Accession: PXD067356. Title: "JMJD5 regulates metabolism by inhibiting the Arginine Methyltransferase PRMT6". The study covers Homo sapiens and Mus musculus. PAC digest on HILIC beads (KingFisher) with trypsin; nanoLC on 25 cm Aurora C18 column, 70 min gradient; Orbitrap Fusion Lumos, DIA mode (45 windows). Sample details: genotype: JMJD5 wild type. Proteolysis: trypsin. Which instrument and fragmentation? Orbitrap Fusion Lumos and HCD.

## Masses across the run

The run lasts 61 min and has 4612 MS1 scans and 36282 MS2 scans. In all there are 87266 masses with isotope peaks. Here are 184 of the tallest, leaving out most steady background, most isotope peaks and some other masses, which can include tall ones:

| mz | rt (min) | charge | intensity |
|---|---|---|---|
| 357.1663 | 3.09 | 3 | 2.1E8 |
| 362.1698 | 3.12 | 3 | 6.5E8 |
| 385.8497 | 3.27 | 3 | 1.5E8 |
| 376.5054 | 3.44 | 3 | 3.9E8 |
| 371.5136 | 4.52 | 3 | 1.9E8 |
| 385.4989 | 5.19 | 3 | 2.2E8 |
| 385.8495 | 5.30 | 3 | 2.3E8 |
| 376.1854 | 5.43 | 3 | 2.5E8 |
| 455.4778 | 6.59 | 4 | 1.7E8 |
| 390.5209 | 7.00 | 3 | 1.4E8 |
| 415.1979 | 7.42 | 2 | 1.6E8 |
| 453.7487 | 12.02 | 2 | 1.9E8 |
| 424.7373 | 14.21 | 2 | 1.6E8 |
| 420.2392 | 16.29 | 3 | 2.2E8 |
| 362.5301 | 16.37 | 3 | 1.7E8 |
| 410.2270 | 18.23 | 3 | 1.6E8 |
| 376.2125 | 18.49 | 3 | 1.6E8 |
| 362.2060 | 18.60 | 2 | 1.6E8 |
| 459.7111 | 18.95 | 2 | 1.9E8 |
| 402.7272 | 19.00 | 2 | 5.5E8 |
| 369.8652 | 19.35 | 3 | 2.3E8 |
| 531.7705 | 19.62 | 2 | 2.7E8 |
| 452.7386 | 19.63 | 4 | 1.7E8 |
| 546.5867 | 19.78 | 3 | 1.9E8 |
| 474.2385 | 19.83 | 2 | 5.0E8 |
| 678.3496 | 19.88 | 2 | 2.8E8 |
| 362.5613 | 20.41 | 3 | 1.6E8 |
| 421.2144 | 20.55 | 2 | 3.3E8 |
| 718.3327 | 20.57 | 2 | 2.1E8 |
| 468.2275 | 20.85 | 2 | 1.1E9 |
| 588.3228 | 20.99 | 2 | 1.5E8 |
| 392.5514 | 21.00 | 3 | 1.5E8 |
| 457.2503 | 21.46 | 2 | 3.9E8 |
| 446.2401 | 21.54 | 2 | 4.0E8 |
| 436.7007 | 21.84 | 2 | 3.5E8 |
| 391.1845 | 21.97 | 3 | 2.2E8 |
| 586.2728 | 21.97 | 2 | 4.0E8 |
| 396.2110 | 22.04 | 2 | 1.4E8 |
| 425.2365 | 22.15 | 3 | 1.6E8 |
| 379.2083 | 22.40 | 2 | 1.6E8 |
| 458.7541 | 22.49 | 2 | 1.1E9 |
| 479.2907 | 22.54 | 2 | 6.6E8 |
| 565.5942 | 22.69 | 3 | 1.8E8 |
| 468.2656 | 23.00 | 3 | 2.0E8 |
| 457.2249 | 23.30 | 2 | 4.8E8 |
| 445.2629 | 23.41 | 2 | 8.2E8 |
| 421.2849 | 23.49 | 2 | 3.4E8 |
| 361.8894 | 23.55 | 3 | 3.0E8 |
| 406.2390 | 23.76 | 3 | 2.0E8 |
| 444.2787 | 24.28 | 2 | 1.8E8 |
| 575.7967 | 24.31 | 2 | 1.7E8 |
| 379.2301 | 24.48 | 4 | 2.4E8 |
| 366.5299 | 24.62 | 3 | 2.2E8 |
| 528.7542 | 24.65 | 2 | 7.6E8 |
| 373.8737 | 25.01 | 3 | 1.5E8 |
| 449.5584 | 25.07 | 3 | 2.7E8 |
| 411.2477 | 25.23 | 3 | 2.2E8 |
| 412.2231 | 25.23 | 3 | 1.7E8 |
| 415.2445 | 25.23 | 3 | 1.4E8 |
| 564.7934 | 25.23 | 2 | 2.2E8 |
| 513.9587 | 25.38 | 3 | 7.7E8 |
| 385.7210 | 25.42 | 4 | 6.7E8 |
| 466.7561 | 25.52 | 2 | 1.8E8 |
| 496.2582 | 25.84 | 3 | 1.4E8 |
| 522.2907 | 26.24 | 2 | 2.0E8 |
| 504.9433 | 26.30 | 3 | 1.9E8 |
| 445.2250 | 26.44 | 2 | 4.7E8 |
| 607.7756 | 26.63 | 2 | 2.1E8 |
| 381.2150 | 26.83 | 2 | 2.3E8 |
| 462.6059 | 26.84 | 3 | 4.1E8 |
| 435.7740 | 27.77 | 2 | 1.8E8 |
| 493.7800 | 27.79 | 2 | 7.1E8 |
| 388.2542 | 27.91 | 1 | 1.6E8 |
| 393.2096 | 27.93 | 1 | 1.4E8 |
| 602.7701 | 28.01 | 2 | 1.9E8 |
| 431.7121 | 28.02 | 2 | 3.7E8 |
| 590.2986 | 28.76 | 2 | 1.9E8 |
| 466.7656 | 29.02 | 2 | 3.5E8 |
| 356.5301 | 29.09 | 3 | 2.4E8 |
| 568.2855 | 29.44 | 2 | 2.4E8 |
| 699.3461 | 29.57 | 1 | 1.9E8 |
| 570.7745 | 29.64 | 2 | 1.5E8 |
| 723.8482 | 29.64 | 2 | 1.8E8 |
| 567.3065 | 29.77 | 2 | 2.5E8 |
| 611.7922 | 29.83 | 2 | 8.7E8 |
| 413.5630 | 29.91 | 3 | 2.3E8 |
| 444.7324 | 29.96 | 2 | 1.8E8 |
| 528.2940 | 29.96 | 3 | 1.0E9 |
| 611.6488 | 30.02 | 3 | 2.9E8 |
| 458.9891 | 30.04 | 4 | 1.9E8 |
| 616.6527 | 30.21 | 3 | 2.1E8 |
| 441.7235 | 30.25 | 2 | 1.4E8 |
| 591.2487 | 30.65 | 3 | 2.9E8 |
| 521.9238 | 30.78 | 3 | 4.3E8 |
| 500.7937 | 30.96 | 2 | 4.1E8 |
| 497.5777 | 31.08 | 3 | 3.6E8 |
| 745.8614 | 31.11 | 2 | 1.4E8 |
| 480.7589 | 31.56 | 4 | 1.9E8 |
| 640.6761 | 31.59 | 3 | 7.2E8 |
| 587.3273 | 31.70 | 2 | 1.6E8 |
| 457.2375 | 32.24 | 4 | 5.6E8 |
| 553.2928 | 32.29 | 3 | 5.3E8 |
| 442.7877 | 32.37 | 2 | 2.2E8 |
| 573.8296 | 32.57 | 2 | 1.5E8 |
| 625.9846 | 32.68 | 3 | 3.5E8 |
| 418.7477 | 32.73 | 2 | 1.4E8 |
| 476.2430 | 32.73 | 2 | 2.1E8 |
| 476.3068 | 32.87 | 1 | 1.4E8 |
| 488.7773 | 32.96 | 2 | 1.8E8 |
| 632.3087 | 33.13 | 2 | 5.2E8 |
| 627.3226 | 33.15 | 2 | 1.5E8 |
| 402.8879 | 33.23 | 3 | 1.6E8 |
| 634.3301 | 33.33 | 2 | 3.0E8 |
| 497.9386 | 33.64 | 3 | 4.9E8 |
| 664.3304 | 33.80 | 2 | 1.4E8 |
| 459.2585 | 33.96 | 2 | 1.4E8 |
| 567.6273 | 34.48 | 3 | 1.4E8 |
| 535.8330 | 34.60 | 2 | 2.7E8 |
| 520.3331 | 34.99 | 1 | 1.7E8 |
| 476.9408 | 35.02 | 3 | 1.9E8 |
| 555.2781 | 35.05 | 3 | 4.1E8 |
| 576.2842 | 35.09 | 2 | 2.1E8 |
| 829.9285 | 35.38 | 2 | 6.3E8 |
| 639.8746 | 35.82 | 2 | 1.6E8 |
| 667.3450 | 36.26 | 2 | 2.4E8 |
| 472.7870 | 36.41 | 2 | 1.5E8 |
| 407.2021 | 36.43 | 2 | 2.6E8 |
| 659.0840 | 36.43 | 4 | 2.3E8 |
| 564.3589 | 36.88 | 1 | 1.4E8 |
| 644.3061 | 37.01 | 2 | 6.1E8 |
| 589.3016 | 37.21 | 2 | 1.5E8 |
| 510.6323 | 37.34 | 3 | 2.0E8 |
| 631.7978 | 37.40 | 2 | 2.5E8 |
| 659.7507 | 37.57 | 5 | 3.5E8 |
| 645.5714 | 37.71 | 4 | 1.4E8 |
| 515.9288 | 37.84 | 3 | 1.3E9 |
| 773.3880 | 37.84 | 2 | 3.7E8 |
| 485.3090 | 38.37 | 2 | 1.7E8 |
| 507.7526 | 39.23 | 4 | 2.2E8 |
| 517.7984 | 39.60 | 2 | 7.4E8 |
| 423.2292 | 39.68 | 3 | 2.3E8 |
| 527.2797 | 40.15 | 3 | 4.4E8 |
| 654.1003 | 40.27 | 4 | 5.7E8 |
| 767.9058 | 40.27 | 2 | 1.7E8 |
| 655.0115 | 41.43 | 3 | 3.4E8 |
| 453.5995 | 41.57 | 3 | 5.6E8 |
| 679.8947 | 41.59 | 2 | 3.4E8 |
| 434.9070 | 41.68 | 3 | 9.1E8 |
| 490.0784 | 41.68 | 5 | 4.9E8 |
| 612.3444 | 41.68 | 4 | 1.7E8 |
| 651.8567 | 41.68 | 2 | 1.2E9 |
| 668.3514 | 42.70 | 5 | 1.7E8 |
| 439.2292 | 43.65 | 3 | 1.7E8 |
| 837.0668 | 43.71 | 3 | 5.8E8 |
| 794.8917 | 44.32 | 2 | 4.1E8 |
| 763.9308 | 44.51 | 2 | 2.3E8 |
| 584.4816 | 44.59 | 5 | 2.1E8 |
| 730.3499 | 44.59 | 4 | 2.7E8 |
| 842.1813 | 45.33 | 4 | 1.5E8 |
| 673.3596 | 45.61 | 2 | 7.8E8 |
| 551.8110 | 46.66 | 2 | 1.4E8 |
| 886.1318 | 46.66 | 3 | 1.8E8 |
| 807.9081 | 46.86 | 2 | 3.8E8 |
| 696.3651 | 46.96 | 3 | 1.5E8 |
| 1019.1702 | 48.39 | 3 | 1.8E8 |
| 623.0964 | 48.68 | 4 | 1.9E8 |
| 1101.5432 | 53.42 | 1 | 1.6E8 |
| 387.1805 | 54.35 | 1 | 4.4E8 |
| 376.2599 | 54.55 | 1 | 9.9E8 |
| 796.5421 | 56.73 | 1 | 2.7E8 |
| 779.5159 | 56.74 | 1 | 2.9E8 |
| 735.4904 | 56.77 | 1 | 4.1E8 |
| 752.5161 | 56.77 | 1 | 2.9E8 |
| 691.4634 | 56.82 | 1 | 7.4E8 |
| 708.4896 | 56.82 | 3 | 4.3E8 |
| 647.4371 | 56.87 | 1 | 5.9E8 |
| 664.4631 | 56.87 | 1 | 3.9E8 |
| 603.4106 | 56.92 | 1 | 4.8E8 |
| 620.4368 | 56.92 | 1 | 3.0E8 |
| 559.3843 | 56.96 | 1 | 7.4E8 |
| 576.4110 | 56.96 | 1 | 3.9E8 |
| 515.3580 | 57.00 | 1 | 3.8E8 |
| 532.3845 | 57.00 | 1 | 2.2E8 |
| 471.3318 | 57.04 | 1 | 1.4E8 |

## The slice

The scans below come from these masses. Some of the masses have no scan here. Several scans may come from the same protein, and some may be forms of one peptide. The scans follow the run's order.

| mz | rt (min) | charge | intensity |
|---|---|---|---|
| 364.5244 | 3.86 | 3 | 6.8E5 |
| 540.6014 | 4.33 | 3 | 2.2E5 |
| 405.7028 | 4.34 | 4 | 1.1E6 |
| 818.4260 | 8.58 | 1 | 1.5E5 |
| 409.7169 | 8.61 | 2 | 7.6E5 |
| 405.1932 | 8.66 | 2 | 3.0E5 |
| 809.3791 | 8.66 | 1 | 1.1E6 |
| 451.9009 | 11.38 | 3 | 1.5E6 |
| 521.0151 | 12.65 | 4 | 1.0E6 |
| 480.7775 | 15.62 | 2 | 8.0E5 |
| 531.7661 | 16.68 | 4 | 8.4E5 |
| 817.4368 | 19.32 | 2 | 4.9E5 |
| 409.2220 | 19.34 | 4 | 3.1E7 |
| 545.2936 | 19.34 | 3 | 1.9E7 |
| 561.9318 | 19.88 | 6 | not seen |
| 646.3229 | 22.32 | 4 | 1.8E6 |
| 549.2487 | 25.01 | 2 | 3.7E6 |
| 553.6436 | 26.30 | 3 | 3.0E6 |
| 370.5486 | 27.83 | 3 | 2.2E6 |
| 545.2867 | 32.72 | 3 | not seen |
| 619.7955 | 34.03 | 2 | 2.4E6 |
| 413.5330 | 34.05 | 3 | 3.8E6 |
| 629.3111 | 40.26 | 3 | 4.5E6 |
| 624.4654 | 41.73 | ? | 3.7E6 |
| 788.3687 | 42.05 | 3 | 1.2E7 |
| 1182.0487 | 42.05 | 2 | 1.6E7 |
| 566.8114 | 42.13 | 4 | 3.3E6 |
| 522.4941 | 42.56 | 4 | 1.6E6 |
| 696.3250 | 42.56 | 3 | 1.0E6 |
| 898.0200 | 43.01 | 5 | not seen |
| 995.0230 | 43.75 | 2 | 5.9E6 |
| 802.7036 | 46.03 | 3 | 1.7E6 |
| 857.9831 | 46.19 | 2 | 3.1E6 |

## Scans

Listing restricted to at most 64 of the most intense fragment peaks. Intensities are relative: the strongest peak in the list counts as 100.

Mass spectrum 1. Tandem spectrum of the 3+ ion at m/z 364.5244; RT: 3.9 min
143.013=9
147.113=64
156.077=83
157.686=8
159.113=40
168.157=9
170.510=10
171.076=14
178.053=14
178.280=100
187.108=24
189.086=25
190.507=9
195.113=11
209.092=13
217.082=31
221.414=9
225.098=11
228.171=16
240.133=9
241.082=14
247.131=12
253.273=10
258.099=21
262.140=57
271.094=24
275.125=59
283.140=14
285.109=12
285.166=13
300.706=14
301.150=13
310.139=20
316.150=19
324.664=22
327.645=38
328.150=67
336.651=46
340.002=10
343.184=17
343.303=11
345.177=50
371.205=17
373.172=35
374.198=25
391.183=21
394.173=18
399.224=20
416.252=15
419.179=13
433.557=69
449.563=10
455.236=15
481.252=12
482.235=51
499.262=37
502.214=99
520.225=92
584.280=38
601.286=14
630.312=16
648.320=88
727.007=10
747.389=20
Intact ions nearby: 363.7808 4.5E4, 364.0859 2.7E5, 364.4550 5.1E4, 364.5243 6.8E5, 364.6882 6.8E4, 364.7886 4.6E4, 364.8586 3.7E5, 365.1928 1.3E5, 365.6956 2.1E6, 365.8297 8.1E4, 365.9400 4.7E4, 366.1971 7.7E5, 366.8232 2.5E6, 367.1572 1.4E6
Ions assigned: 147.113 -> y1+, 189.086 -> internal-TD-CO, 217.082 -> internal-TD, 228.171 -> internal-VK, 262.140 -> y2+, 316.150 -> y5-NH3++, 324.664 -> y5++, 328.150 -> b3-NH3+, 345.177 -> b3+, 373.172 -> y3-H2O+, 374.198 -> y6++, 391.183 -> y3+, 482.235 -> y8++, 502.214 -> y4-H2O+, 520.225 -> y4+, 630.312 -> y5-H2O+, 648.320 -> y5+, 747.389 -> y6+
Proposed sequence: KTDVKEEDK
Conf.: high, 99%

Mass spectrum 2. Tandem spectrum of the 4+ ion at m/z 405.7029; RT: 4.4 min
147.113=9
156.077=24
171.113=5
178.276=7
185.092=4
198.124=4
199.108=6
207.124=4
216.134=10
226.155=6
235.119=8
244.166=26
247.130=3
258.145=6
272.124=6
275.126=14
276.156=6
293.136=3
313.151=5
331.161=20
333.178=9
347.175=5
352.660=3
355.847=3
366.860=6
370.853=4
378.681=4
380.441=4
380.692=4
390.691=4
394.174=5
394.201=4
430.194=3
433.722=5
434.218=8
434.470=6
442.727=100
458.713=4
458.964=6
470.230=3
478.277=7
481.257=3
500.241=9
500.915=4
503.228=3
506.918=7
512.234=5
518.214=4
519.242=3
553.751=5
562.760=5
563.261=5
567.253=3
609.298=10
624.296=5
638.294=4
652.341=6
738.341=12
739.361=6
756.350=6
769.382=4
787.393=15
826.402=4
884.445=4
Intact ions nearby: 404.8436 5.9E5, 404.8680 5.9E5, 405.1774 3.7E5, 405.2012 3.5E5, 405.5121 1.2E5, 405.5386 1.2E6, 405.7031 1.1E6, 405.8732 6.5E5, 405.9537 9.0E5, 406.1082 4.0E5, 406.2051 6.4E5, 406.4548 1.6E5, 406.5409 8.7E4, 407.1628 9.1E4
Ions assigned: 147.113 -> y1+, 171.113 -> a2+, 199.108 -> b2+, 226.155 -> y2-H2O+, 244.166 -> y2+, 247.130 -> y7+++, 258.145 -> a3+, 380.441 -> y14++++, 380.692 -> y14++++ iso1, 478.277 -> y4+, 506.918 -> y14+++, 519.242 -> b10-H2O++, 562.760 -> b11-H2O++, 563.261 -> b11-H2O++ iso1, 652.341 -> y6+, 826.402 -> y8+
Proposed sequence: TPSRQSHSSSSPHPK
Conf.: high, 99%

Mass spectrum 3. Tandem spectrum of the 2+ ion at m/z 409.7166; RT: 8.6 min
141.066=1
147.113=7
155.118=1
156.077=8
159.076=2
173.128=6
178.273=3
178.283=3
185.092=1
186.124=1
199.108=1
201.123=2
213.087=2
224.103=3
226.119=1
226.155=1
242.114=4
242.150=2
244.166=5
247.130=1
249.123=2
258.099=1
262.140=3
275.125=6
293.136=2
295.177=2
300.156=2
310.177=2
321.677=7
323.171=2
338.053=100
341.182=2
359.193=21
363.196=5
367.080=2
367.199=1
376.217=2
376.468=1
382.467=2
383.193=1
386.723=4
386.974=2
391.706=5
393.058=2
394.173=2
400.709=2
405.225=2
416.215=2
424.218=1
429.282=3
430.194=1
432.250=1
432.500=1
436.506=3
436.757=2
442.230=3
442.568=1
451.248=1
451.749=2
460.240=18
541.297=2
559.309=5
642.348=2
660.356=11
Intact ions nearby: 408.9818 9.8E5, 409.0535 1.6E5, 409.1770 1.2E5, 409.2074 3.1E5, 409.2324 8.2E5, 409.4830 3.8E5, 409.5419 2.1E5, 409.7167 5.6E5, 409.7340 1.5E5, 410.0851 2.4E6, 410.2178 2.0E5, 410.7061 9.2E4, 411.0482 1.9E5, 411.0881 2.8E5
Ions assigned: 141.066 -> b2-H2O+, 147.113 -> y1+, 159.076 -> b2+, 242.114 -> b3-H2O+, 262.140 -> y2+, 321.677 -> y6-H2O++, 341.182 -> b4-H2O+, 359.193 -> b4+, 400.709 -> precursor-H2O++, 442.230 -> b5-H2O+, 460.240 -> b5+, 541.297 -> y5-H2O+, 559.309 -> y5+, 642.348 -> y6-H2O+, 660.356 -> y6+
Proposed sequence: GTTVTPDK
Conf.: high, 99%

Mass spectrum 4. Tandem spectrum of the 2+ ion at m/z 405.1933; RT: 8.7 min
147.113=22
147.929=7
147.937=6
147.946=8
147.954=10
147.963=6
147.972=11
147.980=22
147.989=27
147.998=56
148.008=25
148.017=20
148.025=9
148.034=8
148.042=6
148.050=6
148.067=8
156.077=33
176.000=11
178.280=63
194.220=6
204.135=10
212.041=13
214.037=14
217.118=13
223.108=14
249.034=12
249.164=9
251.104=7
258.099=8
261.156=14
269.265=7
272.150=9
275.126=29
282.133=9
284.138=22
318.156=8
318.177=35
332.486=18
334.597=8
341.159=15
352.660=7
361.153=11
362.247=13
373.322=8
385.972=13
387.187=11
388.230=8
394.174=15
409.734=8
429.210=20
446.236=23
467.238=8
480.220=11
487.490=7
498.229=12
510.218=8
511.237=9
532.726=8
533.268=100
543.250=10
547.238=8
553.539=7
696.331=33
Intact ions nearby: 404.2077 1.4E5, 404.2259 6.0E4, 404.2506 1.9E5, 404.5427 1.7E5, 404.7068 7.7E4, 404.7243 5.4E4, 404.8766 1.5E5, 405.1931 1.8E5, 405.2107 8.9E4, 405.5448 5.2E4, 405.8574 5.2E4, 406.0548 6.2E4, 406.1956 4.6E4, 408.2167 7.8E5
Ions assigned: 147.113 -> y1+, 204.135 -> y2+, 261.156 -> y3+, 318.177 -> y4+, 429.210 -> y5-NH3+, 446.236 -> y5+, 533.268 -> y6+, 696.331 -> y7+
Proposed sequence: (ac)-AYSQGGGK
Conf.: high, 99%

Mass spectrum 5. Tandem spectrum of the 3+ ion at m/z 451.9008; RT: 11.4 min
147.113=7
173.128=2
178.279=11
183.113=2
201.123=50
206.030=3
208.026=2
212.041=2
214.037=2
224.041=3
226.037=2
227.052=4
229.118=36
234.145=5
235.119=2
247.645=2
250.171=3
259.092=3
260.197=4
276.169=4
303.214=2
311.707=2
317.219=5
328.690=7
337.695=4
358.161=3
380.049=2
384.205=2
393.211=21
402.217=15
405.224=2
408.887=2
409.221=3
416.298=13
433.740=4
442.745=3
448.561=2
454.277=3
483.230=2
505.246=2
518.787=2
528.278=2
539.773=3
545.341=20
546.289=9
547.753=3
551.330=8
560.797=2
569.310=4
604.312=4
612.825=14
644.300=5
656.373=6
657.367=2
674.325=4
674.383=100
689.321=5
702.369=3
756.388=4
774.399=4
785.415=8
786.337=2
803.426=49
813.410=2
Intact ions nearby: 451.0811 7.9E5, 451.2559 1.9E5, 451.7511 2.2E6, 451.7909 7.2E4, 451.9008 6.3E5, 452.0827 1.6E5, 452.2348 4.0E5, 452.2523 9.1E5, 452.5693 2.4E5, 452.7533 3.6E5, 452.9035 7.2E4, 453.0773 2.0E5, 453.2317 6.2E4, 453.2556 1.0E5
Ions assigned: 147.113 -> y1+, 260.197 -> y2+, 276.169 -> y5++, 317.219 -> y3+, 408.887 -> y11+++, 409.221 -> y11+++ iso1, 454.277 -> y4+, 518.787 -> y9++, 547.753 -> b10++, 551.330 -> y5+, 560.797 -> y10-NH3++, 569.310 -> y10++, 604.312 -> y11-NH3++, 612.825 -> y11++, 689.321 -> b6+, 786.337 -> b7-NH3+
Proposed sequence: (ac)-SSTRSQNPHGLK
Conf.: fairly high, 90%

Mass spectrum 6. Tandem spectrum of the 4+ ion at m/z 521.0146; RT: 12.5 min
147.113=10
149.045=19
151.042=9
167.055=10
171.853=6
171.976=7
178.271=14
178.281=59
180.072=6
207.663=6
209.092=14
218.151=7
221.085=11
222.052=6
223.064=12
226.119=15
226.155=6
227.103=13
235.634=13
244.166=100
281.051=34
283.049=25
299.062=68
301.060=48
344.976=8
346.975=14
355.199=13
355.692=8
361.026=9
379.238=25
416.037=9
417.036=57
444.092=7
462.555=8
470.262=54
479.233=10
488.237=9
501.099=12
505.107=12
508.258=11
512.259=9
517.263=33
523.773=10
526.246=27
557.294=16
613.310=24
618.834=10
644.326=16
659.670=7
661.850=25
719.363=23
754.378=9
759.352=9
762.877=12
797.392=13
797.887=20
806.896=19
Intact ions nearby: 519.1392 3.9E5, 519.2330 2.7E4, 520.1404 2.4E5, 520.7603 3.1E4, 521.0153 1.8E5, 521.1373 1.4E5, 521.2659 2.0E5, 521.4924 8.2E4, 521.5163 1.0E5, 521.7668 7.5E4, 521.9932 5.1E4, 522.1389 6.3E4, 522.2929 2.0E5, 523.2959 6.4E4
Ions assigned: 147.113 -> y1+, 226.119 -> b2-H2O+, 226.155 -> y2-H2O+, 227.103 -> b2-NH3+, 235.634 -> y4++, 244.166 -> y2+, 355.199 -> y3-H2O+, 470.262 -> y4+, 557.294 -> y5+, 644.326 -> y6+, 661.850 -> b13++, 719.363 -> b14++, 759.352 -> y7+, 762.877 -> b15++, 797.392 -> b16-H2O++, 797.887 -> b16-NH3++
Proposed sequence: DKPRAAPRAQSGSDSSPEPK
Conf.: fairly high, 90%

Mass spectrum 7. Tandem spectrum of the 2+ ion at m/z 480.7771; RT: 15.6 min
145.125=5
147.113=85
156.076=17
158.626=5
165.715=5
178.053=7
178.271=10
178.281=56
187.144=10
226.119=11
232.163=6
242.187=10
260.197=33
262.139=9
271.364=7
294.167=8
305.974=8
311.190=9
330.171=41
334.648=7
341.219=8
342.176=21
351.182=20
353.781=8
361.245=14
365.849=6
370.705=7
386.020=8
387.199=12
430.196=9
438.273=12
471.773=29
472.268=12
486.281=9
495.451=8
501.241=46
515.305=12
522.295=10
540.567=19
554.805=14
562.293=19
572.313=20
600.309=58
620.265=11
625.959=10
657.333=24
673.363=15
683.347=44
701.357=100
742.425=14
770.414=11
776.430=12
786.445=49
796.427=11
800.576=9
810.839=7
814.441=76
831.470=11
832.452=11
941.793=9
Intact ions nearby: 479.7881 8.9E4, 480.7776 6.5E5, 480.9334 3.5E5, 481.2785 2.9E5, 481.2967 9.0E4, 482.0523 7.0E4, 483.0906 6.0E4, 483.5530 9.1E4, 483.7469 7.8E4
Ions assigned: 147.113 -> y1+, 242.187 -> y2-H2O+, 260.197 -> y2+, 342.176 -> b6-H2O++, 351.182 -> b6++, 361.245 -> y3+, 387.199 -> b3+, 471.773 -> precursor-H2O++, 472.268 -> precursor-NH3++, 501.241 -> b4+, 572.313 -> a5+, 600.309 -> b5+, 673.363 -> a6+, 683.347 -> b6-H2O+, 701.357 -> b6+, 786.445 -> a7+, 796.427 -> b7-H2O+, 814.441 -> b7+
Proposed sequence: RTENVTLK
Conf.: fairly high, 95%

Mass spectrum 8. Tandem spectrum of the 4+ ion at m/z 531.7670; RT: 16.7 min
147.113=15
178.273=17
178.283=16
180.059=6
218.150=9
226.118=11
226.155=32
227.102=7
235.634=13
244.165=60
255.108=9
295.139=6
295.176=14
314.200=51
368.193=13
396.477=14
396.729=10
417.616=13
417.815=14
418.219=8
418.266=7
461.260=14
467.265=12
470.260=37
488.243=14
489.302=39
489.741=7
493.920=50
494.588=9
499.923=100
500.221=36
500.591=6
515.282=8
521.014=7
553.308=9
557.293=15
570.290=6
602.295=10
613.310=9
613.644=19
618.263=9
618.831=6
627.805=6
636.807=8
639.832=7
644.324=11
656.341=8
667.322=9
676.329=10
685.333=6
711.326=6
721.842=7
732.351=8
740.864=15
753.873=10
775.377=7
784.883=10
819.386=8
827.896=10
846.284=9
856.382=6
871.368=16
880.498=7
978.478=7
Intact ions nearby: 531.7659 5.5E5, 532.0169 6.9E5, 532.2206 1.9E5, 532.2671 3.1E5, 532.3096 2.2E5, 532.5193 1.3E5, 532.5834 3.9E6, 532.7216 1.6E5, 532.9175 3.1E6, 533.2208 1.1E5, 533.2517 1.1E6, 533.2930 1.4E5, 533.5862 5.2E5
Ions assigned: none made
Proposed sequence: no confident match

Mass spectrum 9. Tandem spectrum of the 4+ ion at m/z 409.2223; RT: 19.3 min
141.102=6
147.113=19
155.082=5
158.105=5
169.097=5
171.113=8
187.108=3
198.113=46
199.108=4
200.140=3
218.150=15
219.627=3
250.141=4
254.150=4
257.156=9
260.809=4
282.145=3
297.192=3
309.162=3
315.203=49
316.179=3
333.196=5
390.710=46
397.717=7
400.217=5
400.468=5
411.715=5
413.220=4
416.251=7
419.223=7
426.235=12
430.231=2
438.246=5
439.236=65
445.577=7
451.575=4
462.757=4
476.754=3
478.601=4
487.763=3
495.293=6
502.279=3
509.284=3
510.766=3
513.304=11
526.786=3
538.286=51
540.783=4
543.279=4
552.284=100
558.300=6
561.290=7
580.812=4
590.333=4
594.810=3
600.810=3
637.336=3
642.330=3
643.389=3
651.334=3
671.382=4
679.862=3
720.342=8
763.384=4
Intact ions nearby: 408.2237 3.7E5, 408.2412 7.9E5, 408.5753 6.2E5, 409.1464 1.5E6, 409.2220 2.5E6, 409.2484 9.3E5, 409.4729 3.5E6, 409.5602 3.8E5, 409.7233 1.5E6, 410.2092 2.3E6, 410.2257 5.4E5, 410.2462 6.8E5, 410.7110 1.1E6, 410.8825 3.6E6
Ions assigned: 141.102 -> internal-PA-CO, 147.113 -> y1+, 158.105 -> y3++, 169.097 -> internal-PA, 171.113 -> internal-AV, 199.108 -> internal-PT, 200.140 -> y2-H2O+, 218.150 -> y2+, 219.627 -> b4-H2O++, 257.156 -> y5++, 282.145 -> b3-H2O+, 297.192 -> y3-H2O+, 315.203 -> y3+, 390.710 -> b7-H2O++, 416.251 -> y4+, 438.246 -> b4-H2O+, 445.577 -> y12+++, 478.601 -> y13+++, 487.763 -> b9-H2O++, 495.293 -> y5-H2O+, 502.279 -> y14+++, 513.304 -> y5+, 552.284 -> b10-H2O++, 561.290 -> b10++, 580.812 -> y11-H2O++, 600.810 -> b11-H2O++, 651.334 -> b12-H2O++
Proposed sequence: EAVREGRPPEPTPAK
Conf.: high, 99%

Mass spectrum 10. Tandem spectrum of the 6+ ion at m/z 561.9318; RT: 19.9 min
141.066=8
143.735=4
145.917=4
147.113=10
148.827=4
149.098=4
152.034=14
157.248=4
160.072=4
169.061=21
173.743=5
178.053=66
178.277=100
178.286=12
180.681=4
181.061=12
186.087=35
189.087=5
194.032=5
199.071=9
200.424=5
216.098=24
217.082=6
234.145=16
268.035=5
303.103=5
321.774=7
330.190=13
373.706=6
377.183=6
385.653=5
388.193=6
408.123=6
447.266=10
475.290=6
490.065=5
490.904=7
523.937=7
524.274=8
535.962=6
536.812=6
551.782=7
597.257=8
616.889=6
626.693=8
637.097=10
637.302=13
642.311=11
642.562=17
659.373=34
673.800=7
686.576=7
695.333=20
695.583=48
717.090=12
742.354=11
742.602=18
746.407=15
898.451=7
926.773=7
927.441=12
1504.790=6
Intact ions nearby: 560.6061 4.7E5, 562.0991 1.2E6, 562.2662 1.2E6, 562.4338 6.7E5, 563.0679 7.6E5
Ions assigned: 147.113 -> y1+, 169.061 -> b2-NH3+, 186.087 -> b2+, 234.145 -> y2+, 330.190 -> y6++, 373.706 -> y7++, 475.290 -> y4+, 523.937 -> y14+++, 524.274 -> y14+++ iso1, 659.373 -> y6+, 746.407 -> y7+, 898.451 -> y16++, 926.773 -> y25+++
Proposed sequence: GQSQTSPDHRSDTSSPEVRQSHSESPSLQSK
Conf.: fairly high, 90%

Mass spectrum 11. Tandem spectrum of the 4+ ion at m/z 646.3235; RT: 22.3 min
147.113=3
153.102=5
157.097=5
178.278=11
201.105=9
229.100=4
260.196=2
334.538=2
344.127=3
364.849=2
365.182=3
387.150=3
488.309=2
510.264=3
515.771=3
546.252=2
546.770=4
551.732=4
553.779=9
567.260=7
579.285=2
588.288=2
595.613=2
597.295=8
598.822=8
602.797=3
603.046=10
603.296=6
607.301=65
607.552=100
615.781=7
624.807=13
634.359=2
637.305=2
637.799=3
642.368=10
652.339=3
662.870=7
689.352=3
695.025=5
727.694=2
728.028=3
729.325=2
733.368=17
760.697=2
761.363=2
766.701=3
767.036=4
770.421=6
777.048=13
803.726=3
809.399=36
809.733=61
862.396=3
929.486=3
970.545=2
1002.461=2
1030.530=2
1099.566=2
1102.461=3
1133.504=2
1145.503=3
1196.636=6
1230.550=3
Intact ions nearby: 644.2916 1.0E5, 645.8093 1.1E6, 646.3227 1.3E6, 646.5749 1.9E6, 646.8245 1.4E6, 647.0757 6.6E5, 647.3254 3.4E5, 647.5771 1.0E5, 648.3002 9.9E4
Ions assigned: 147.113 -> y1+, 157.097 -> b2+, 344.127 -> internal-PMD, 567.260 -> b16+++, 598.822 -> y10++, 607.301 -> y21++++, 607.552 -> y21++++ iso1, 642.368 -> y5+, 652.339 -> y17+++, 662.870 -> y11++, 695.025 -> y18+++, 733.368 -> y19+++, 770.421 -> y6+, 777.048 -> y20+++, 809.399 -> y21+++, 809.733 -> y21+++ iso1, 970.545 -> y8+, 1196.636 -> y10+
Proposed sequence: GVPMDQSSRGQDKPESLQPRQNK
Conf.: high, 99%

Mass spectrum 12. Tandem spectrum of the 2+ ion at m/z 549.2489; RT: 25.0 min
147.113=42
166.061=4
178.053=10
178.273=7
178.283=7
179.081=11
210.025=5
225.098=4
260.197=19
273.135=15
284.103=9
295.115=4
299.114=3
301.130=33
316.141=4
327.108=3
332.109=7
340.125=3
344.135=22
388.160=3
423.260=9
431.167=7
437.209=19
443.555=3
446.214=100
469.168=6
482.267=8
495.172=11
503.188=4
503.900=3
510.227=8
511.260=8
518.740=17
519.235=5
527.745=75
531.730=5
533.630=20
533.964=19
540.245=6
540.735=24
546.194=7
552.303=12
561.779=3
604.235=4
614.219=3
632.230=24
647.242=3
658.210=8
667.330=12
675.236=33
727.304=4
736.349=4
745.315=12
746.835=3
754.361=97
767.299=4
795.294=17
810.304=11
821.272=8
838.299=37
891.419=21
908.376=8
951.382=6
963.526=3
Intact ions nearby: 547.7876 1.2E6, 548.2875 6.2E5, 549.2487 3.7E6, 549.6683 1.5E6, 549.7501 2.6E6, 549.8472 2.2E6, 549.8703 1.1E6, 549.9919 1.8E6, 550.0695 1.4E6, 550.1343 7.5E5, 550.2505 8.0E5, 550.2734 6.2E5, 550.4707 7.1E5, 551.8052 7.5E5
Ions assigned: 147.113 -> y1+, 179.081 -> a1+, 225.098 -> internal-HS, 260.197 -> y2+, 316.141 -> a2+, 332.109 -> internal-SDE, 340.125 -> internal-HSD, 344.135 -> b2+, 423.260 -> y3+, 431.167 -> b3+, 437.209 -> y7-H2O++, 446.214 -> y7++, 469.168 -> internal-HSDE, 495.172 -> internal-SDEY, 540.245 -> precursor-H2O++, 540.735 -> precursor-NH3++, 546.194 -> b4+, 552.303 -> y4+, 647.242 -> a5+, 667.330 -> y5+, 675.236 -> b5+, 736.349 -> y6-H2O+, 754.361 -> y6+, 810.304 -> a6+, 838.299 -> b6+, 891.419 -> y7+, 951.382 -> b7+
Proposed sequence: (carb)-YHSDEYIK
Conf.: fairly high, 85%

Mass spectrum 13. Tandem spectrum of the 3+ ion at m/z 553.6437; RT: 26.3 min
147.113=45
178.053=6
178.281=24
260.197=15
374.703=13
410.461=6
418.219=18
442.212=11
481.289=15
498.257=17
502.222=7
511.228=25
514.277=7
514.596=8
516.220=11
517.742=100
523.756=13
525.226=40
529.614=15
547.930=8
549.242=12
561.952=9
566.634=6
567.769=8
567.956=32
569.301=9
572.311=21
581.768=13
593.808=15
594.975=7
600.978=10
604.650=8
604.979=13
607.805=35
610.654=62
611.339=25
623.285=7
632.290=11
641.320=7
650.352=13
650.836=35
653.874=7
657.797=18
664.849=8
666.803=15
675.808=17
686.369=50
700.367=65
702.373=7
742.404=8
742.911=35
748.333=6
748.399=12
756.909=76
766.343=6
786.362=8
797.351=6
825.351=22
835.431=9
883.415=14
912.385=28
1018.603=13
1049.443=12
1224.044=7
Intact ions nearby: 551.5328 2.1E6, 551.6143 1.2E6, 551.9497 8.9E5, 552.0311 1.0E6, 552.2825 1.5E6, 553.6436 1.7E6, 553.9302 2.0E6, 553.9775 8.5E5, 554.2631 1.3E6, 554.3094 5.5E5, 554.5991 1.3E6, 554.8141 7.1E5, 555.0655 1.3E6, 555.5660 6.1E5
Ions assigned: 147.113 -> y1+, 260.197 -> y2+, 481.289 -> b4+, 569.301 -> b10++, 641.320 -> b5+, 650.836 -> b11++, 700.367 -> b12++, 702.373 -> y12++, 742.911 -> y13-H2O++, 748.399 -> b13-NH3++, 756.909 -> b13++, 1018.603 -> y9+
Proposed sequence: RVPQC(cam)PSGRVYVLK
Conf.: high, 99%

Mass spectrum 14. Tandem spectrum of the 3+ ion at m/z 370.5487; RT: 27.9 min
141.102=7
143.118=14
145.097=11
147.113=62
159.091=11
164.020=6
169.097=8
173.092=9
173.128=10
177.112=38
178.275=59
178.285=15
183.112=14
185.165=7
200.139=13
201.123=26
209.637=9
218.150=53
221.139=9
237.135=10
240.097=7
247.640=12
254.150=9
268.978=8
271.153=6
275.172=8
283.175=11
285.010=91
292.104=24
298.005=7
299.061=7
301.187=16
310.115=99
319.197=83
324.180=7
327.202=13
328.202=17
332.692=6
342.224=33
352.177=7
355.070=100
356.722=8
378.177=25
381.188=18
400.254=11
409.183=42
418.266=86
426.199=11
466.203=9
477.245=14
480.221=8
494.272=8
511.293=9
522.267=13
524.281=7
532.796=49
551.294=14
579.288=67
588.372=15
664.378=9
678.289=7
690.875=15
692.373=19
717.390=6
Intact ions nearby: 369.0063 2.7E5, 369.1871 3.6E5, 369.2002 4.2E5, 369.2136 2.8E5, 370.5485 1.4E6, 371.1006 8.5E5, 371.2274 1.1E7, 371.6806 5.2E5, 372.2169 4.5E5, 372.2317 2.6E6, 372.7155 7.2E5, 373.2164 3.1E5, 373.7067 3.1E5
Ions assigned: 145.097 -> internal-TA-CO, 147.113 -> y1+, 173.092 -> internal-TA, 200.139 -> y2-H2O+, 201.123 -> y2-NH3+, 209.637 -> y4++, 218.150 -> y2+, 237.135 -> internal-HV, 292.104 -> b3-H2O+, 301.187 -> y3-H2O+, 310.115 -> b3+, 319.197 -> y3+, 342.224 -> y7-H2O++, 381.188 -> a4+, 400.254 -> y4-H2O+, 409.183 -> b4+, 418.266 -> y4+, 494.272 -> a5+, 522.267 -> b5+, 551.294 -> a6+, 579.288 -> b6+, 588.372 -> y6+, 664.378 -> a7+, 692.373 -> b7+
Proposed sequence: GDHVIGIVTAK
Conf.: high, 99%

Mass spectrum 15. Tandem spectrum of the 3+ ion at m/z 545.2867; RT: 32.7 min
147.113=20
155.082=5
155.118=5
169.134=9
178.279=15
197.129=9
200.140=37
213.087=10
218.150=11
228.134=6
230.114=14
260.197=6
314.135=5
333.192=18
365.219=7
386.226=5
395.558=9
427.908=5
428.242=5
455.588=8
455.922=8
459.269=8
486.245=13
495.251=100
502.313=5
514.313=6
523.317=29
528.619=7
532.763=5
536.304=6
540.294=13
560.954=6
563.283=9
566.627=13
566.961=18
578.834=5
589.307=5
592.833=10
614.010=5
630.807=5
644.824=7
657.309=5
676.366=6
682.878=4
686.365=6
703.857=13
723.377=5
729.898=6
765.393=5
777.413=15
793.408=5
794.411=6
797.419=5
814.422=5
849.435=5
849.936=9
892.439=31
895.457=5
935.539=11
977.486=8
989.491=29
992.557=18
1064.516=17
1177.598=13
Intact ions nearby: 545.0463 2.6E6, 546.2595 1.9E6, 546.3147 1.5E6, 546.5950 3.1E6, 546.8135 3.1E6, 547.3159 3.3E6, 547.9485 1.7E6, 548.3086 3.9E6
Ions assigned: 147.113 -> y1+, 200.140 -> a2+, 228.134 -> b2+, 260.197 -> y2+, 532.763 -> y9++, 589.307 -> y10++, 644.824 -> y11-NH3++, 686.365 -> y6+, 703.857 -> y12++, 814.422 -> y7+, 977.486 -> y8+, 1064.516 -> y9+, 1177.598 -> y10+
Proposed sequence: NITQLSYQSHMALK
Conf.: fairly high, 90%

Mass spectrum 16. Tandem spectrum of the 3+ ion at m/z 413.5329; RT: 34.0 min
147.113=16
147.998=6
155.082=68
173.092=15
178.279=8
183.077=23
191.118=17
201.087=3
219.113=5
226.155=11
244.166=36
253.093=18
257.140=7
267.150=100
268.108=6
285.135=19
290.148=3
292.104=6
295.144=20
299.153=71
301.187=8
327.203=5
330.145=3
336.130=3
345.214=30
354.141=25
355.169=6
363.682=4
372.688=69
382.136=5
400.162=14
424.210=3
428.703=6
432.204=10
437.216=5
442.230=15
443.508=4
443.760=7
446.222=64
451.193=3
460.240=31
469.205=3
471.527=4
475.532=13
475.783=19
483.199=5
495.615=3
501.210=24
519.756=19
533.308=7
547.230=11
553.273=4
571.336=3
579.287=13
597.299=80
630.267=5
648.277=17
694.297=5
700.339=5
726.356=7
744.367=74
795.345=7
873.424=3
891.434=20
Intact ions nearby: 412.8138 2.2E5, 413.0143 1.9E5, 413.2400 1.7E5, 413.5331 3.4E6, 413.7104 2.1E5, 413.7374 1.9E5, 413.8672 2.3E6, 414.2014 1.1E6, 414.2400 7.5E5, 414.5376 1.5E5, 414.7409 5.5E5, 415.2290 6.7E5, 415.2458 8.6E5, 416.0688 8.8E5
Ions assigned: 147.113 -> y1+, 173.092 -> a2+, 183.077 -> b2-H2O+, 191.118 -> internal-AF-CO, 201.087 -> b2+, 219.113 -> internal-AF, 226.155 -> y2-H2O+, 244.166 -> y2+, 253.093 -> internal-HD, 257.140 -> internal-FH-CO, 267.150 -> internal-FF-CO, 285.135 -> internal-FH, 290.148 -> y5-H2O++, 295.144 -> internal-FF, 299.153 -> y5++, 327.203 -> y3-H2O+, 330.145 -> b3-H2O+, 336.130 -> internal-HDT-H2O, 345.214 -> y3+, 354.141 -> internal-HDT, 363.682 -> y6-H2O++, 372.688 -> y6++, 400.162 -> internal-FHD, 432.204 -> internal-FFH, 437.216 -> y7-H2O++, 442.230 -> y4-H2O+, 446.222 -> y7++, 451.193 -> internal-HDTP, 460.240 -> y4+, 501.210 -> internal-FHDT, 519.756 -> y8++, 547.230 -> internal-FFHD, 579.287 -> y5-H2O+, 597.299 -> y5+, 726.356 -> y6-H2O+, 744.367 -> y6+, 873.424 -> y7-H2O+, 891.434 -> y7+
Proposed sequence: EAFFFHDTPK
Conf.: high, 99%

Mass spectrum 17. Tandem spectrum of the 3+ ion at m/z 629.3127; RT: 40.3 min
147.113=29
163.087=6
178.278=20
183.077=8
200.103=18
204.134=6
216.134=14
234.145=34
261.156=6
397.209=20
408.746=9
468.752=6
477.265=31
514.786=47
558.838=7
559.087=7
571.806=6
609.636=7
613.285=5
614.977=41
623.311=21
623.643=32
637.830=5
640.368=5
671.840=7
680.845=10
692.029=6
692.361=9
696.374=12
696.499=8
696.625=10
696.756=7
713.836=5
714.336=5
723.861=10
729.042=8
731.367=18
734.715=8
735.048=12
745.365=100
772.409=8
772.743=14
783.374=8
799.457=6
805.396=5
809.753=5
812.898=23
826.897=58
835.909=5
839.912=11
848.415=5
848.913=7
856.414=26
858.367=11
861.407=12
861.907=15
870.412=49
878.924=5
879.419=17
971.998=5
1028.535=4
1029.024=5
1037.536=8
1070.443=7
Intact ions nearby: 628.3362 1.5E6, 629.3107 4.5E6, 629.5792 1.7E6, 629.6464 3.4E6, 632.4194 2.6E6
Ions assigned: 147.113 -> y1+, 163.087 -> a1+, 216.134 -> y2-H2O+, 234.145 -> y2+, 397.209 -> y3+, 408.746 -> b6++, 514.786 -> b8++, 571.806 -> b9++, 613.285 -> y5+, 623.311 -> precursor-H2O+++, 623.643 -> precursor-NH3+++, 671.840 -> b11-H2O++, 680.845 -> b11++, 713.836 -> y12++, 714.336 -> y12++ iso1, 745.365 -> b12++, 783.374 -> y13-NH3++, 799.457 -> b6-NH3+, 826.897 -> b13++, 839.912 -> y14-NH3++, 858.367 -> y7+, 861.407 -> b14-H2O++, 861.907 -> b14-NH3++, 870.412 -> b14++, 1070.443 -> y9+
Proposed sequence: (carb)-FLRSIRPDNMSEYSK
Conf.: medium, 70%

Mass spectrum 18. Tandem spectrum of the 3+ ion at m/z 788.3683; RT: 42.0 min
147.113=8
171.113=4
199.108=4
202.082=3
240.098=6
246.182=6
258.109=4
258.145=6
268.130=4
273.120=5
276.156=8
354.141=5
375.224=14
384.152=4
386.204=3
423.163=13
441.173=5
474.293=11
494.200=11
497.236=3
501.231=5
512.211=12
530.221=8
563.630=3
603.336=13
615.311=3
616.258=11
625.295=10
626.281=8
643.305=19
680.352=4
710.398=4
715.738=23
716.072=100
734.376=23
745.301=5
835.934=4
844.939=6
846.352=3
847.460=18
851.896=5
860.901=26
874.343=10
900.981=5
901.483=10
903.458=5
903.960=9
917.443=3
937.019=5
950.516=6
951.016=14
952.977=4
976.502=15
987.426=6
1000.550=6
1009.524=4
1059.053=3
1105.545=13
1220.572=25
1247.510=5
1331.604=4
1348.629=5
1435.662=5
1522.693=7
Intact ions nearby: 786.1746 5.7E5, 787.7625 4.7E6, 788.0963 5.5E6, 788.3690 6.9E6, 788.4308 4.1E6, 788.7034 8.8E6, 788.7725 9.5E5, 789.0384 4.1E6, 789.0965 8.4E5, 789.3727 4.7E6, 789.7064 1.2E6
Ions assigned: 147.113 -> y1+, 171.113 -> internal-PT-CO, 199.108 -> internal-PT, 202.082 -> internal-NS, 240.098 -> b2-H2O+, 258.109 -> b2+, 258.145 -> y2-H2O+, 273.120 -> internal-NSA, 276.156 -> y2+, 354.141 -> b3-H2O+, 375.224 -> y3+, 386.204 -> internal-NSAL, 441.173 -> b4-H2O+, 474.293 -> y4+, 501.231 -> internal-PTSSQ, 512.211 -> b5-H2O+, 530.221 -> b5+, 603.336 -> y5+, 615.311 -> a6+, 616.258 -> internal-PTSSQD, 625.295 -> b6-H2O+, 626.281 -> b6-NH3+, 643.305 -> b6+, 734.376 -> y6+, 847.460 -> y7+, 851.896 -> y15-H2O++, 860.901 -> y15++, 917.443 -> y16++, 976.502 -> y8+, 1105.545 -> y9+, 1220.572 -> y10+, 1331.604 -> y11-NH3+, 1348.629 -> y11+, 1435.662 -> y12+, 1522.693 -> y13+
Proposed sequence: EQNSALPTSSQDEELMEVVEK
Conf.: high, 99%

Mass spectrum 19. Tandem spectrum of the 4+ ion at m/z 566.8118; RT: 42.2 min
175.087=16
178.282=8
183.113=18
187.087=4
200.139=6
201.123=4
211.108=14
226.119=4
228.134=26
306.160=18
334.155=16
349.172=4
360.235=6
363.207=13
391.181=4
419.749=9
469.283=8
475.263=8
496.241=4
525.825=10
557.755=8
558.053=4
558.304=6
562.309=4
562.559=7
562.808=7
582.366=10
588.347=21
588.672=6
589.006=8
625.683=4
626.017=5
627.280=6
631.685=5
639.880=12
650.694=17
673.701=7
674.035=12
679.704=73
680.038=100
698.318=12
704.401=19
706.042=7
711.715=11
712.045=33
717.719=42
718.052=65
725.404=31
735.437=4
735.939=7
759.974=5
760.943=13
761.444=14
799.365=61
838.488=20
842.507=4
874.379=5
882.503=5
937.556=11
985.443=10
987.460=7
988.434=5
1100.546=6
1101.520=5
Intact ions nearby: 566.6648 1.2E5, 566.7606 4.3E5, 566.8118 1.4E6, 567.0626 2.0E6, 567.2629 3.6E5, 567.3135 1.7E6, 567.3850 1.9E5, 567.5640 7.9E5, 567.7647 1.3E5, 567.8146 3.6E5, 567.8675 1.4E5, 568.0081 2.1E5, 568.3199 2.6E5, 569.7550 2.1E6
Ions assigned: 200.139 -> a2+, 211.108 -> b2-NH3+, 228.134 -> b2+, 360.235 -> y3+, 363.207 -> y6++, 419.749 -> y7++, 469.283 -> y8++, 475.263 -> y4+, 525.825 -> y9++, 562.309 -> precursor-H2O++++, 562.559 -> precursor-NH3++++, 562.808 -> precursor-NH3++++ iso1, 582.366 -> y10++, 588.347 -> y5+, 588.672 -> y15+++, 589.006 -> y15+++ iso1, 631.685 -> y16+++, 639.880 -> y11++, 650.694 -> y17+++, 679.704 -> y18+++, 680.038 -> y18+++ iso1, 704.401 -> y12++, 717.719 -> y19+++, 718.052 -> y19+++ iso1, 725.404 -> y6+, 760.943 -> y13++, 761.444 -> y13++ iso1, 838.488 -> y7+, 882.503 -> y15++, 937.556 -> y8+
Proposed sequence: LNSGEDKIEDILVLHLDRGK
Conf.: high, 99%

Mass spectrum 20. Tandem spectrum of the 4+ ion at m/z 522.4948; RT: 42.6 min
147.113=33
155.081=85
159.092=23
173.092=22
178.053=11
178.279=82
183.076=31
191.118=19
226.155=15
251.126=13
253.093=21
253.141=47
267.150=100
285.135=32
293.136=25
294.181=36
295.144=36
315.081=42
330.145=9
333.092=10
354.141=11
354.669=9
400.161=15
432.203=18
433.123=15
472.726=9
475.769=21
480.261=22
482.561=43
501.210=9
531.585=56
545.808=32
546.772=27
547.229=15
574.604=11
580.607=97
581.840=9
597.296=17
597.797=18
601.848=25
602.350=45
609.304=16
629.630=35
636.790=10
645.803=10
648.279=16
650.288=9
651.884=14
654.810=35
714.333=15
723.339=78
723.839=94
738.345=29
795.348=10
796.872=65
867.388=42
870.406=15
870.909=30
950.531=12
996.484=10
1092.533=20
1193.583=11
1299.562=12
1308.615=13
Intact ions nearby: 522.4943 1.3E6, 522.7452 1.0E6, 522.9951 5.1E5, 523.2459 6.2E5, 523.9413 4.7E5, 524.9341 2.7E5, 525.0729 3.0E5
Against scan 16, the neutral mass is about 848.37 Da heavier. Shared peaks include scan 16's y1+. Moved by the same mass, divided by the ion's charge: scan 16's y2+ to 1092.533 (y8+ here), y3+ to 1193.583 (y9+ here), y4+ to 1308.615 (y10+ here), y5++ to 723.339 (y11++ here), y6++ to 796.872 (y12++ here).
Ions assigned: 147.113 -> y1+, 159.092 -> Imm-W, 173.092 -> a2+, 183.076 -> b2-H2O+, 226.155 -> internal-PK, 253.093 -> internal-HD, 267.150 -> internal-FF-CO, 285.135 -> internal-FH, 294.181 -> y2+, 295.144 -> internal-FF, 330.145 -> b3-H2O+, 354.141 -> internal-HDT, 400.161 -> internal-FHD, 432.203 -> internal-FFH, 480.261 -> y3+, 482.561 -> y11+++, 501.210 -> internal-FHDT, 531.585 -> y12+++, 546.772 -> y8++, 547.229 -> internal-FFHD, 580.607 -> y13+++, 597.296 -> y9++, 597.797 -> y9++ iso1, 609.304 -> y4+, 629.630 -> y14+++, 645.803 -> y10-H2O++, 654.810 -> y10++, 714.333 -> y11-H2O++, 723.339 -> y11++, 723.839 -> y11++ iso1, 738.345 -> y5+, 795.348 -> b13-H2O++, 796.872 -> y12++, 867.388 -> y6+, 870.406 -> y13++, 870.909 -> y13++ iso1, 1092.533 -> y8+, 1193.583 -> y9+, 1308.615 -> y10+
Proposed sequence: EAFFFHDTPKEEEWFK
Conf.: high, 99%

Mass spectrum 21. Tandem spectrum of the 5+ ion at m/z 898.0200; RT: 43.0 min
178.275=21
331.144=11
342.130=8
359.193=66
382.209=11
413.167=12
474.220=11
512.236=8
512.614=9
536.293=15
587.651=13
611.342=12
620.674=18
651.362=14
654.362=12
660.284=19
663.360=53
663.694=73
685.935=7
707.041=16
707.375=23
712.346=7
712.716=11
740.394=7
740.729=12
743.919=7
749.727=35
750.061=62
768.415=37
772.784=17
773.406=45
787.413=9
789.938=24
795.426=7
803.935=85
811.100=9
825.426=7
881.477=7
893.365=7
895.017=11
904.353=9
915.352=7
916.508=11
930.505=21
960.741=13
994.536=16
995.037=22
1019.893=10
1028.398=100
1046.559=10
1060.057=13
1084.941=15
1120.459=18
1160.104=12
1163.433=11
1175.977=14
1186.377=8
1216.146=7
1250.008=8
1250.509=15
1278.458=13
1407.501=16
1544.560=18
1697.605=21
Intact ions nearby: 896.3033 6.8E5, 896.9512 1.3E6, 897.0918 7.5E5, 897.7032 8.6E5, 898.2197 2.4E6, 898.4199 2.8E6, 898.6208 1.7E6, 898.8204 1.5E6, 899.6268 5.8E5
Ions assigned: 331.144 -> internal-MQA, 342.130 -> internal-PED, 359.193 -> y3+, 382.209 -> internal-PGVQ, 413.167 -> internal-PEDA, 474.220 -> y4+, 512.236 -> internal-PEDAV, 512.614 -> b12+++, 536.293 -> b13+++, 587.651 -> b15+++, 620.674 -> b16+++, 651.362 -> b10++, 660.284 -> y6+, 663.360 -> b17+++, 663.694 -> b17+++ iso1, 685.935 -> y19+++, 707.041 -> b18+++, 707.375 -> b18+++ iso1, 749.727 -> b19+++, 750.061 -> b19+++ iso1, 768.415 -> b12++, 772.784 -> y14++, 773.406 -> b20+++, 795.426 -> b13-NH3++, 803.935 -> b13++, 811.100 -> b21+++, 904.353 -> y8+, 915.352 -> y17++, 930.505 -> b16++, 960.741 -> y27+++, 994.536 -> b17++, 995.037 -> b17++ iso1, 1019.893 -> y19-NH3++, 1028.398 -> y19++, 1060.057 -> b18++, 1084.941 -> y20++, 1120.459 -> y21++, 1163.433 -> y11+, 1175.977 -> y22-NH3++, 1216.146 -> b21++, 1250.008 -> y23++, 1250.509 -> y23++ iso1, 1278.458 -> y12+, 1407.501 -> y13+, 1544.560 -> y14+
Proposed sequence: QRLFENLRMLPHAPGVQMQAIPEDAVHEDSGDEDGEDPDK
Conf.: fairly high, 90%

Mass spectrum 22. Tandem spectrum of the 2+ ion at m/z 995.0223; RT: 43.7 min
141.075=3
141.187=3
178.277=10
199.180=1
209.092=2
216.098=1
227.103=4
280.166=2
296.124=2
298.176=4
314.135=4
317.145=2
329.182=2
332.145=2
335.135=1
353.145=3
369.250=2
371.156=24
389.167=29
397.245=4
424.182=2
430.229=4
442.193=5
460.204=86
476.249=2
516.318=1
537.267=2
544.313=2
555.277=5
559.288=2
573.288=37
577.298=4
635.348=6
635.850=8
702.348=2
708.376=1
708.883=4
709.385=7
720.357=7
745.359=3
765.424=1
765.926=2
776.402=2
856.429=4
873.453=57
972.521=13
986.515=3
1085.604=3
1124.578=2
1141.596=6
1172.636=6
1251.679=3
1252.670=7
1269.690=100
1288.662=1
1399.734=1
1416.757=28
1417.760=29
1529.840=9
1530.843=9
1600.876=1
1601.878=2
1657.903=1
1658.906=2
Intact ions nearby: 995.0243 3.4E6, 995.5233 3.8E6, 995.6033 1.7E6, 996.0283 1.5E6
Ions assigned: 216.098 -> internal-SGA, 227.103 -> b2-H2O+, 280.166 -> internal-PSL-H2O, 298.176 -> internal-PSL, 314.135 -> b3-H2O+, 317.145 -> internal-TSGA, 329.182 -> internal-SGAL, 332.145 -> b3+, 371.156 -> b4-H2O+, 389.167 -> b4+, 397.245 -> internal-PSLV, 442.193 -> b5-H2O+, 460.204 -> b5+, 476.249 -> y5+, 555.277 -> b6-H2O+, 573.288 -> b6+, 635.348 -> y13++, 635.850 -> y13++ iso1, 702.348 -> b7-H2O+, 708.883 -> y14++, 709.385 -> y14++ iso1, 720.357 -> b7+, 765.424 -> y15++, 765.926 -> y15++ iso1, 776.402 -> y8+, 856.429 -> y9-NH3+, 873.453 -> y9+, 972.521 -> y10+, 986.515 -> precursor-NH3++, 1085.604 -> y11+, 1172.636 -> y12+, 1251.679 -> y13-H2O+, 1269.690 -> y13+, 1399.734 -> y14-NH3+, 1416.757 -> y14+, 1417.760 -> y14+ iso1, 1529.840 -> y15+, 1530.843 -> y15+ iso1, 1600.876 -> y16+, 1601.878 -> y16+ iso1, 1657.903 -> y17+, 1658.906 -> y17+ iso1
Proposed sequence: (ac)-TTSGALFPSLVPGSRGASNK
Conf.: high, 99%

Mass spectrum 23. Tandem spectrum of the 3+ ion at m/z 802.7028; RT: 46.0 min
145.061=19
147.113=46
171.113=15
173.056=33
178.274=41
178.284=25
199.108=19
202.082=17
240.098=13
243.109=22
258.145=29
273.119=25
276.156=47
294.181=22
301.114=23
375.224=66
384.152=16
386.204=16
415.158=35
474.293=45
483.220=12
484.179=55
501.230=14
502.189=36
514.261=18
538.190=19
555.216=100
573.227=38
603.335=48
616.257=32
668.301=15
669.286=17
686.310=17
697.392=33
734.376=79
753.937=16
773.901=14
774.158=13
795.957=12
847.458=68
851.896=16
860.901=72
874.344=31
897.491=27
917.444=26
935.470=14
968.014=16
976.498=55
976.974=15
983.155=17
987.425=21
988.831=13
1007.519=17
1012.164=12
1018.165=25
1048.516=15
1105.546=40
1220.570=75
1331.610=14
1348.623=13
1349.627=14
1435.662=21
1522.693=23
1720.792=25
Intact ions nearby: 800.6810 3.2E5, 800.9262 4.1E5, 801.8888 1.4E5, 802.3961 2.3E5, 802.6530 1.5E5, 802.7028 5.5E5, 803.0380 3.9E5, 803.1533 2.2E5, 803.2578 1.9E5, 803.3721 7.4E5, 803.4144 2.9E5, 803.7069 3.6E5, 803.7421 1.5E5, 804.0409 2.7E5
Against scan 18, this peptide measures about 43.00 Da heavier. Shared peaks include scan 18's y8+, y9+, y10+, y11+, y12+, y13+, y15++ and y16++. Shifted by that mass: that scan's b2+ to 301.114, b5+ to 573.227, b6+ to 686.310.
Ions assigned: 145.061 -> a1+, 147.113 -> y1+, 171.113 -> internal-PT-CO, 173.056 -> b1+, 199.108 -> internal-PT, 202.082 -> internal-NS, 243.109 -> internal-QN, 258.145 -> y2-H2O+, 273.119 -> a2+, 276.156 -> y2+, 301.114 -> b2+, 375.224 -> y3+, 386.204 -> internal-NSAL, 415.158 -> b3+, 474.293 -> y4+, 484.179 -> b4-H2O+, 501.230 -> internal-PTSSQ, 502.189 -> b4+, 555.216 -> b5-H2O+, 573.227 -> b5+, 603.335 -> y5+, 616.257 -> internal-PTSSQD, 668.301 -> b6-H2O+, 669.286 -> b6-NH3+, 686.310 -> b6+, 734.376 -> y6+, 847.458 -> y7+, 851.896 -> y15-H2O++, 860.901 -> y15++, 917.444 -> y16++, 976.498 -> y8+, 1105.546 -> y9+, 1220.570 -> y10+, 1331.610 -> y11-NH3+, 1348.623 -> y11+, 1349.627 -> y11+ iso1, 1435.662 -> y12+, 1522.693 -> y13+, 1720.792 -> y15+
Proposed sequence: (carb)-EQNSALPTSSQDEELMEVVEK
Conf.: fairly high, 85%

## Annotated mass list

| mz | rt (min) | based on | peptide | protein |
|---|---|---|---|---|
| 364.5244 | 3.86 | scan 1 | KTDVKEEDK | HDAC2 |
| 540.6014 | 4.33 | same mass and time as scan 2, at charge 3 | TPSRQSHSSSSPHPK | SRRM2 |
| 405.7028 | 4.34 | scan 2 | TPSRQSHSSSSPHPK | SRRM2 |
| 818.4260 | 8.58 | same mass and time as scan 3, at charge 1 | GTTVTPDK | ADRM1 |
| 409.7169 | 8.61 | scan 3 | GTTVTPDK | ADRM1 |
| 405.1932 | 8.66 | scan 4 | (ac)-AYSQGGGK | HDAC2 |
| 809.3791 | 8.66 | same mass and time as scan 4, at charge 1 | (ac)-AYSQGGGK | HDAC2 |
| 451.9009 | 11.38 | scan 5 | (ac)-SSTRSQNPHGLK | CUL1 |
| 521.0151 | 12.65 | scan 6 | DKPRAAPRAQSGSDSSPEPK | SRRM2 |
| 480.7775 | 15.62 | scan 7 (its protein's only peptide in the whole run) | RTENVTLK | TRIM5 (rests on one peptide) |
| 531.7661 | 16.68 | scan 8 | no label | - |
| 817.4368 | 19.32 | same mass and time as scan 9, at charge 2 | EAVREGRPPEPTPAK | SRRM2 |
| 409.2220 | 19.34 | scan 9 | EAVREGRPPEPTPAK | SRRM2 |
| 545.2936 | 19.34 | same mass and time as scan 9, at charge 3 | EAVREGRPPEPTPAK | SRRM2 |
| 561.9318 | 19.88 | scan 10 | GQSQTSPDHRSDTSSPEVRQSHSESPSLQSK | SRRM2 |
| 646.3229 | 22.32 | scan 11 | GVPMDQSSRGQDKPESLQPRQNK | INPP5B |
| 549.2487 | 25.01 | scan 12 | (carb)-YHSDEYIK | HDAC2 |
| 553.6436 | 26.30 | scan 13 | RVPQC(cam)PSGRVYVLK | ADRM1 |
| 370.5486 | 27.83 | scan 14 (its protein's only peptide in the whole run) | GDHVIGIVTAK | EXOSC3 (rests on one peptide) |
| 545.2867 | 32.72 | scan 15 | NITQLSYQSHMALK | INPP5B |
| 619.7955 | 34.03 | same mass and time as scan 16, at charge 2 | EAFFFHDTPK | INPP5B |
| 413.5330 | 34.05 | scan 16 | EAFFFHDTPK | INPP5B |
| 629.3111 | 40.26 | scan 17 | (carb)-FLRSIRPDNMSEYSK (uncertain) | HDAC2 (or a close relative), if the peptide is right |
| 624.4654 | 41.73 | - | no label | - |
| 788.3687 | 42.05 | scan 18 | EQNSALPTSSQDEELMEVVEK | SRRM2 |
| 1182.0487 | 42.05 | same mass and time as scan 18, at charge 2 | EQNSALPTSSQDEELMEVVEK | SRRM2 |
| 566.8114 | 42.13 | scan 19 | LNSGEDKIEDILVLHLDRGK | INPP5B (or a close relative) |
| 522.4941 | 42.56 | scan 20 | EAFFFHDTPKEEEWFK | INPP5B |
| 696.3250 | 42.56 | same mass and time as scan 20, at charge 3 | EAFFFHDTPKEEEWFK | INPP5B |
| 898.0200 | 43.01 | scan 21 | QRLFENLRMLPHAPGVQMQAIPEDAVHEDSGDEDGEDPDK | HDAC2 |
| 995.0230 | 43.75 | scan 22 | (ac)-TTSGALFPSLVPGSRGASNK | ADRM1 |
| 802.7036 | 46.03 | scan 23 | (carb)-EQNSALPTSSQDEELMEVVEK | SRRM2 |
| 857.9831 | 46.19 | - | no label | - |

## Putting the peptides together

- Scans 1, 4, 12 and 21: 4 peptides of Histone deacetylase 2 (HDAC2, Q92769). These scans cover residues 2-9, 68-75, 365-404 and 458-466 of its 488 residues. Scan 17 may belong here too.
- Scans 2, 6, 9, 10, 18 and 23: 5 peptides of Serine/arginine repetitive matrix protein 2 (SRRM2, Q9UQ35). These scans cover residues 829-843, 1059-1089, 1224-1244, 1606-1625 and 2588-2602 of its 2752 residues.
- Scans 3, 13 and 22: 3 peptides of Proteasomal ubiquitin receptor ADRM1 (ADRM1, Q16186). These scans cover residues 2-21, 35-42 and 84-97 of its 407 residues.
- Scans 11, 15, 16, 19 and 20: 5 peptides of Type II inositol 1,4,5-trisphosphate 5-phosphatase (INPP5B, P32019). These scans cover residues 271-293, 389-404, 612-625 and 750-769 of its 993 residues. 1 of the peptides could also come from a close relative.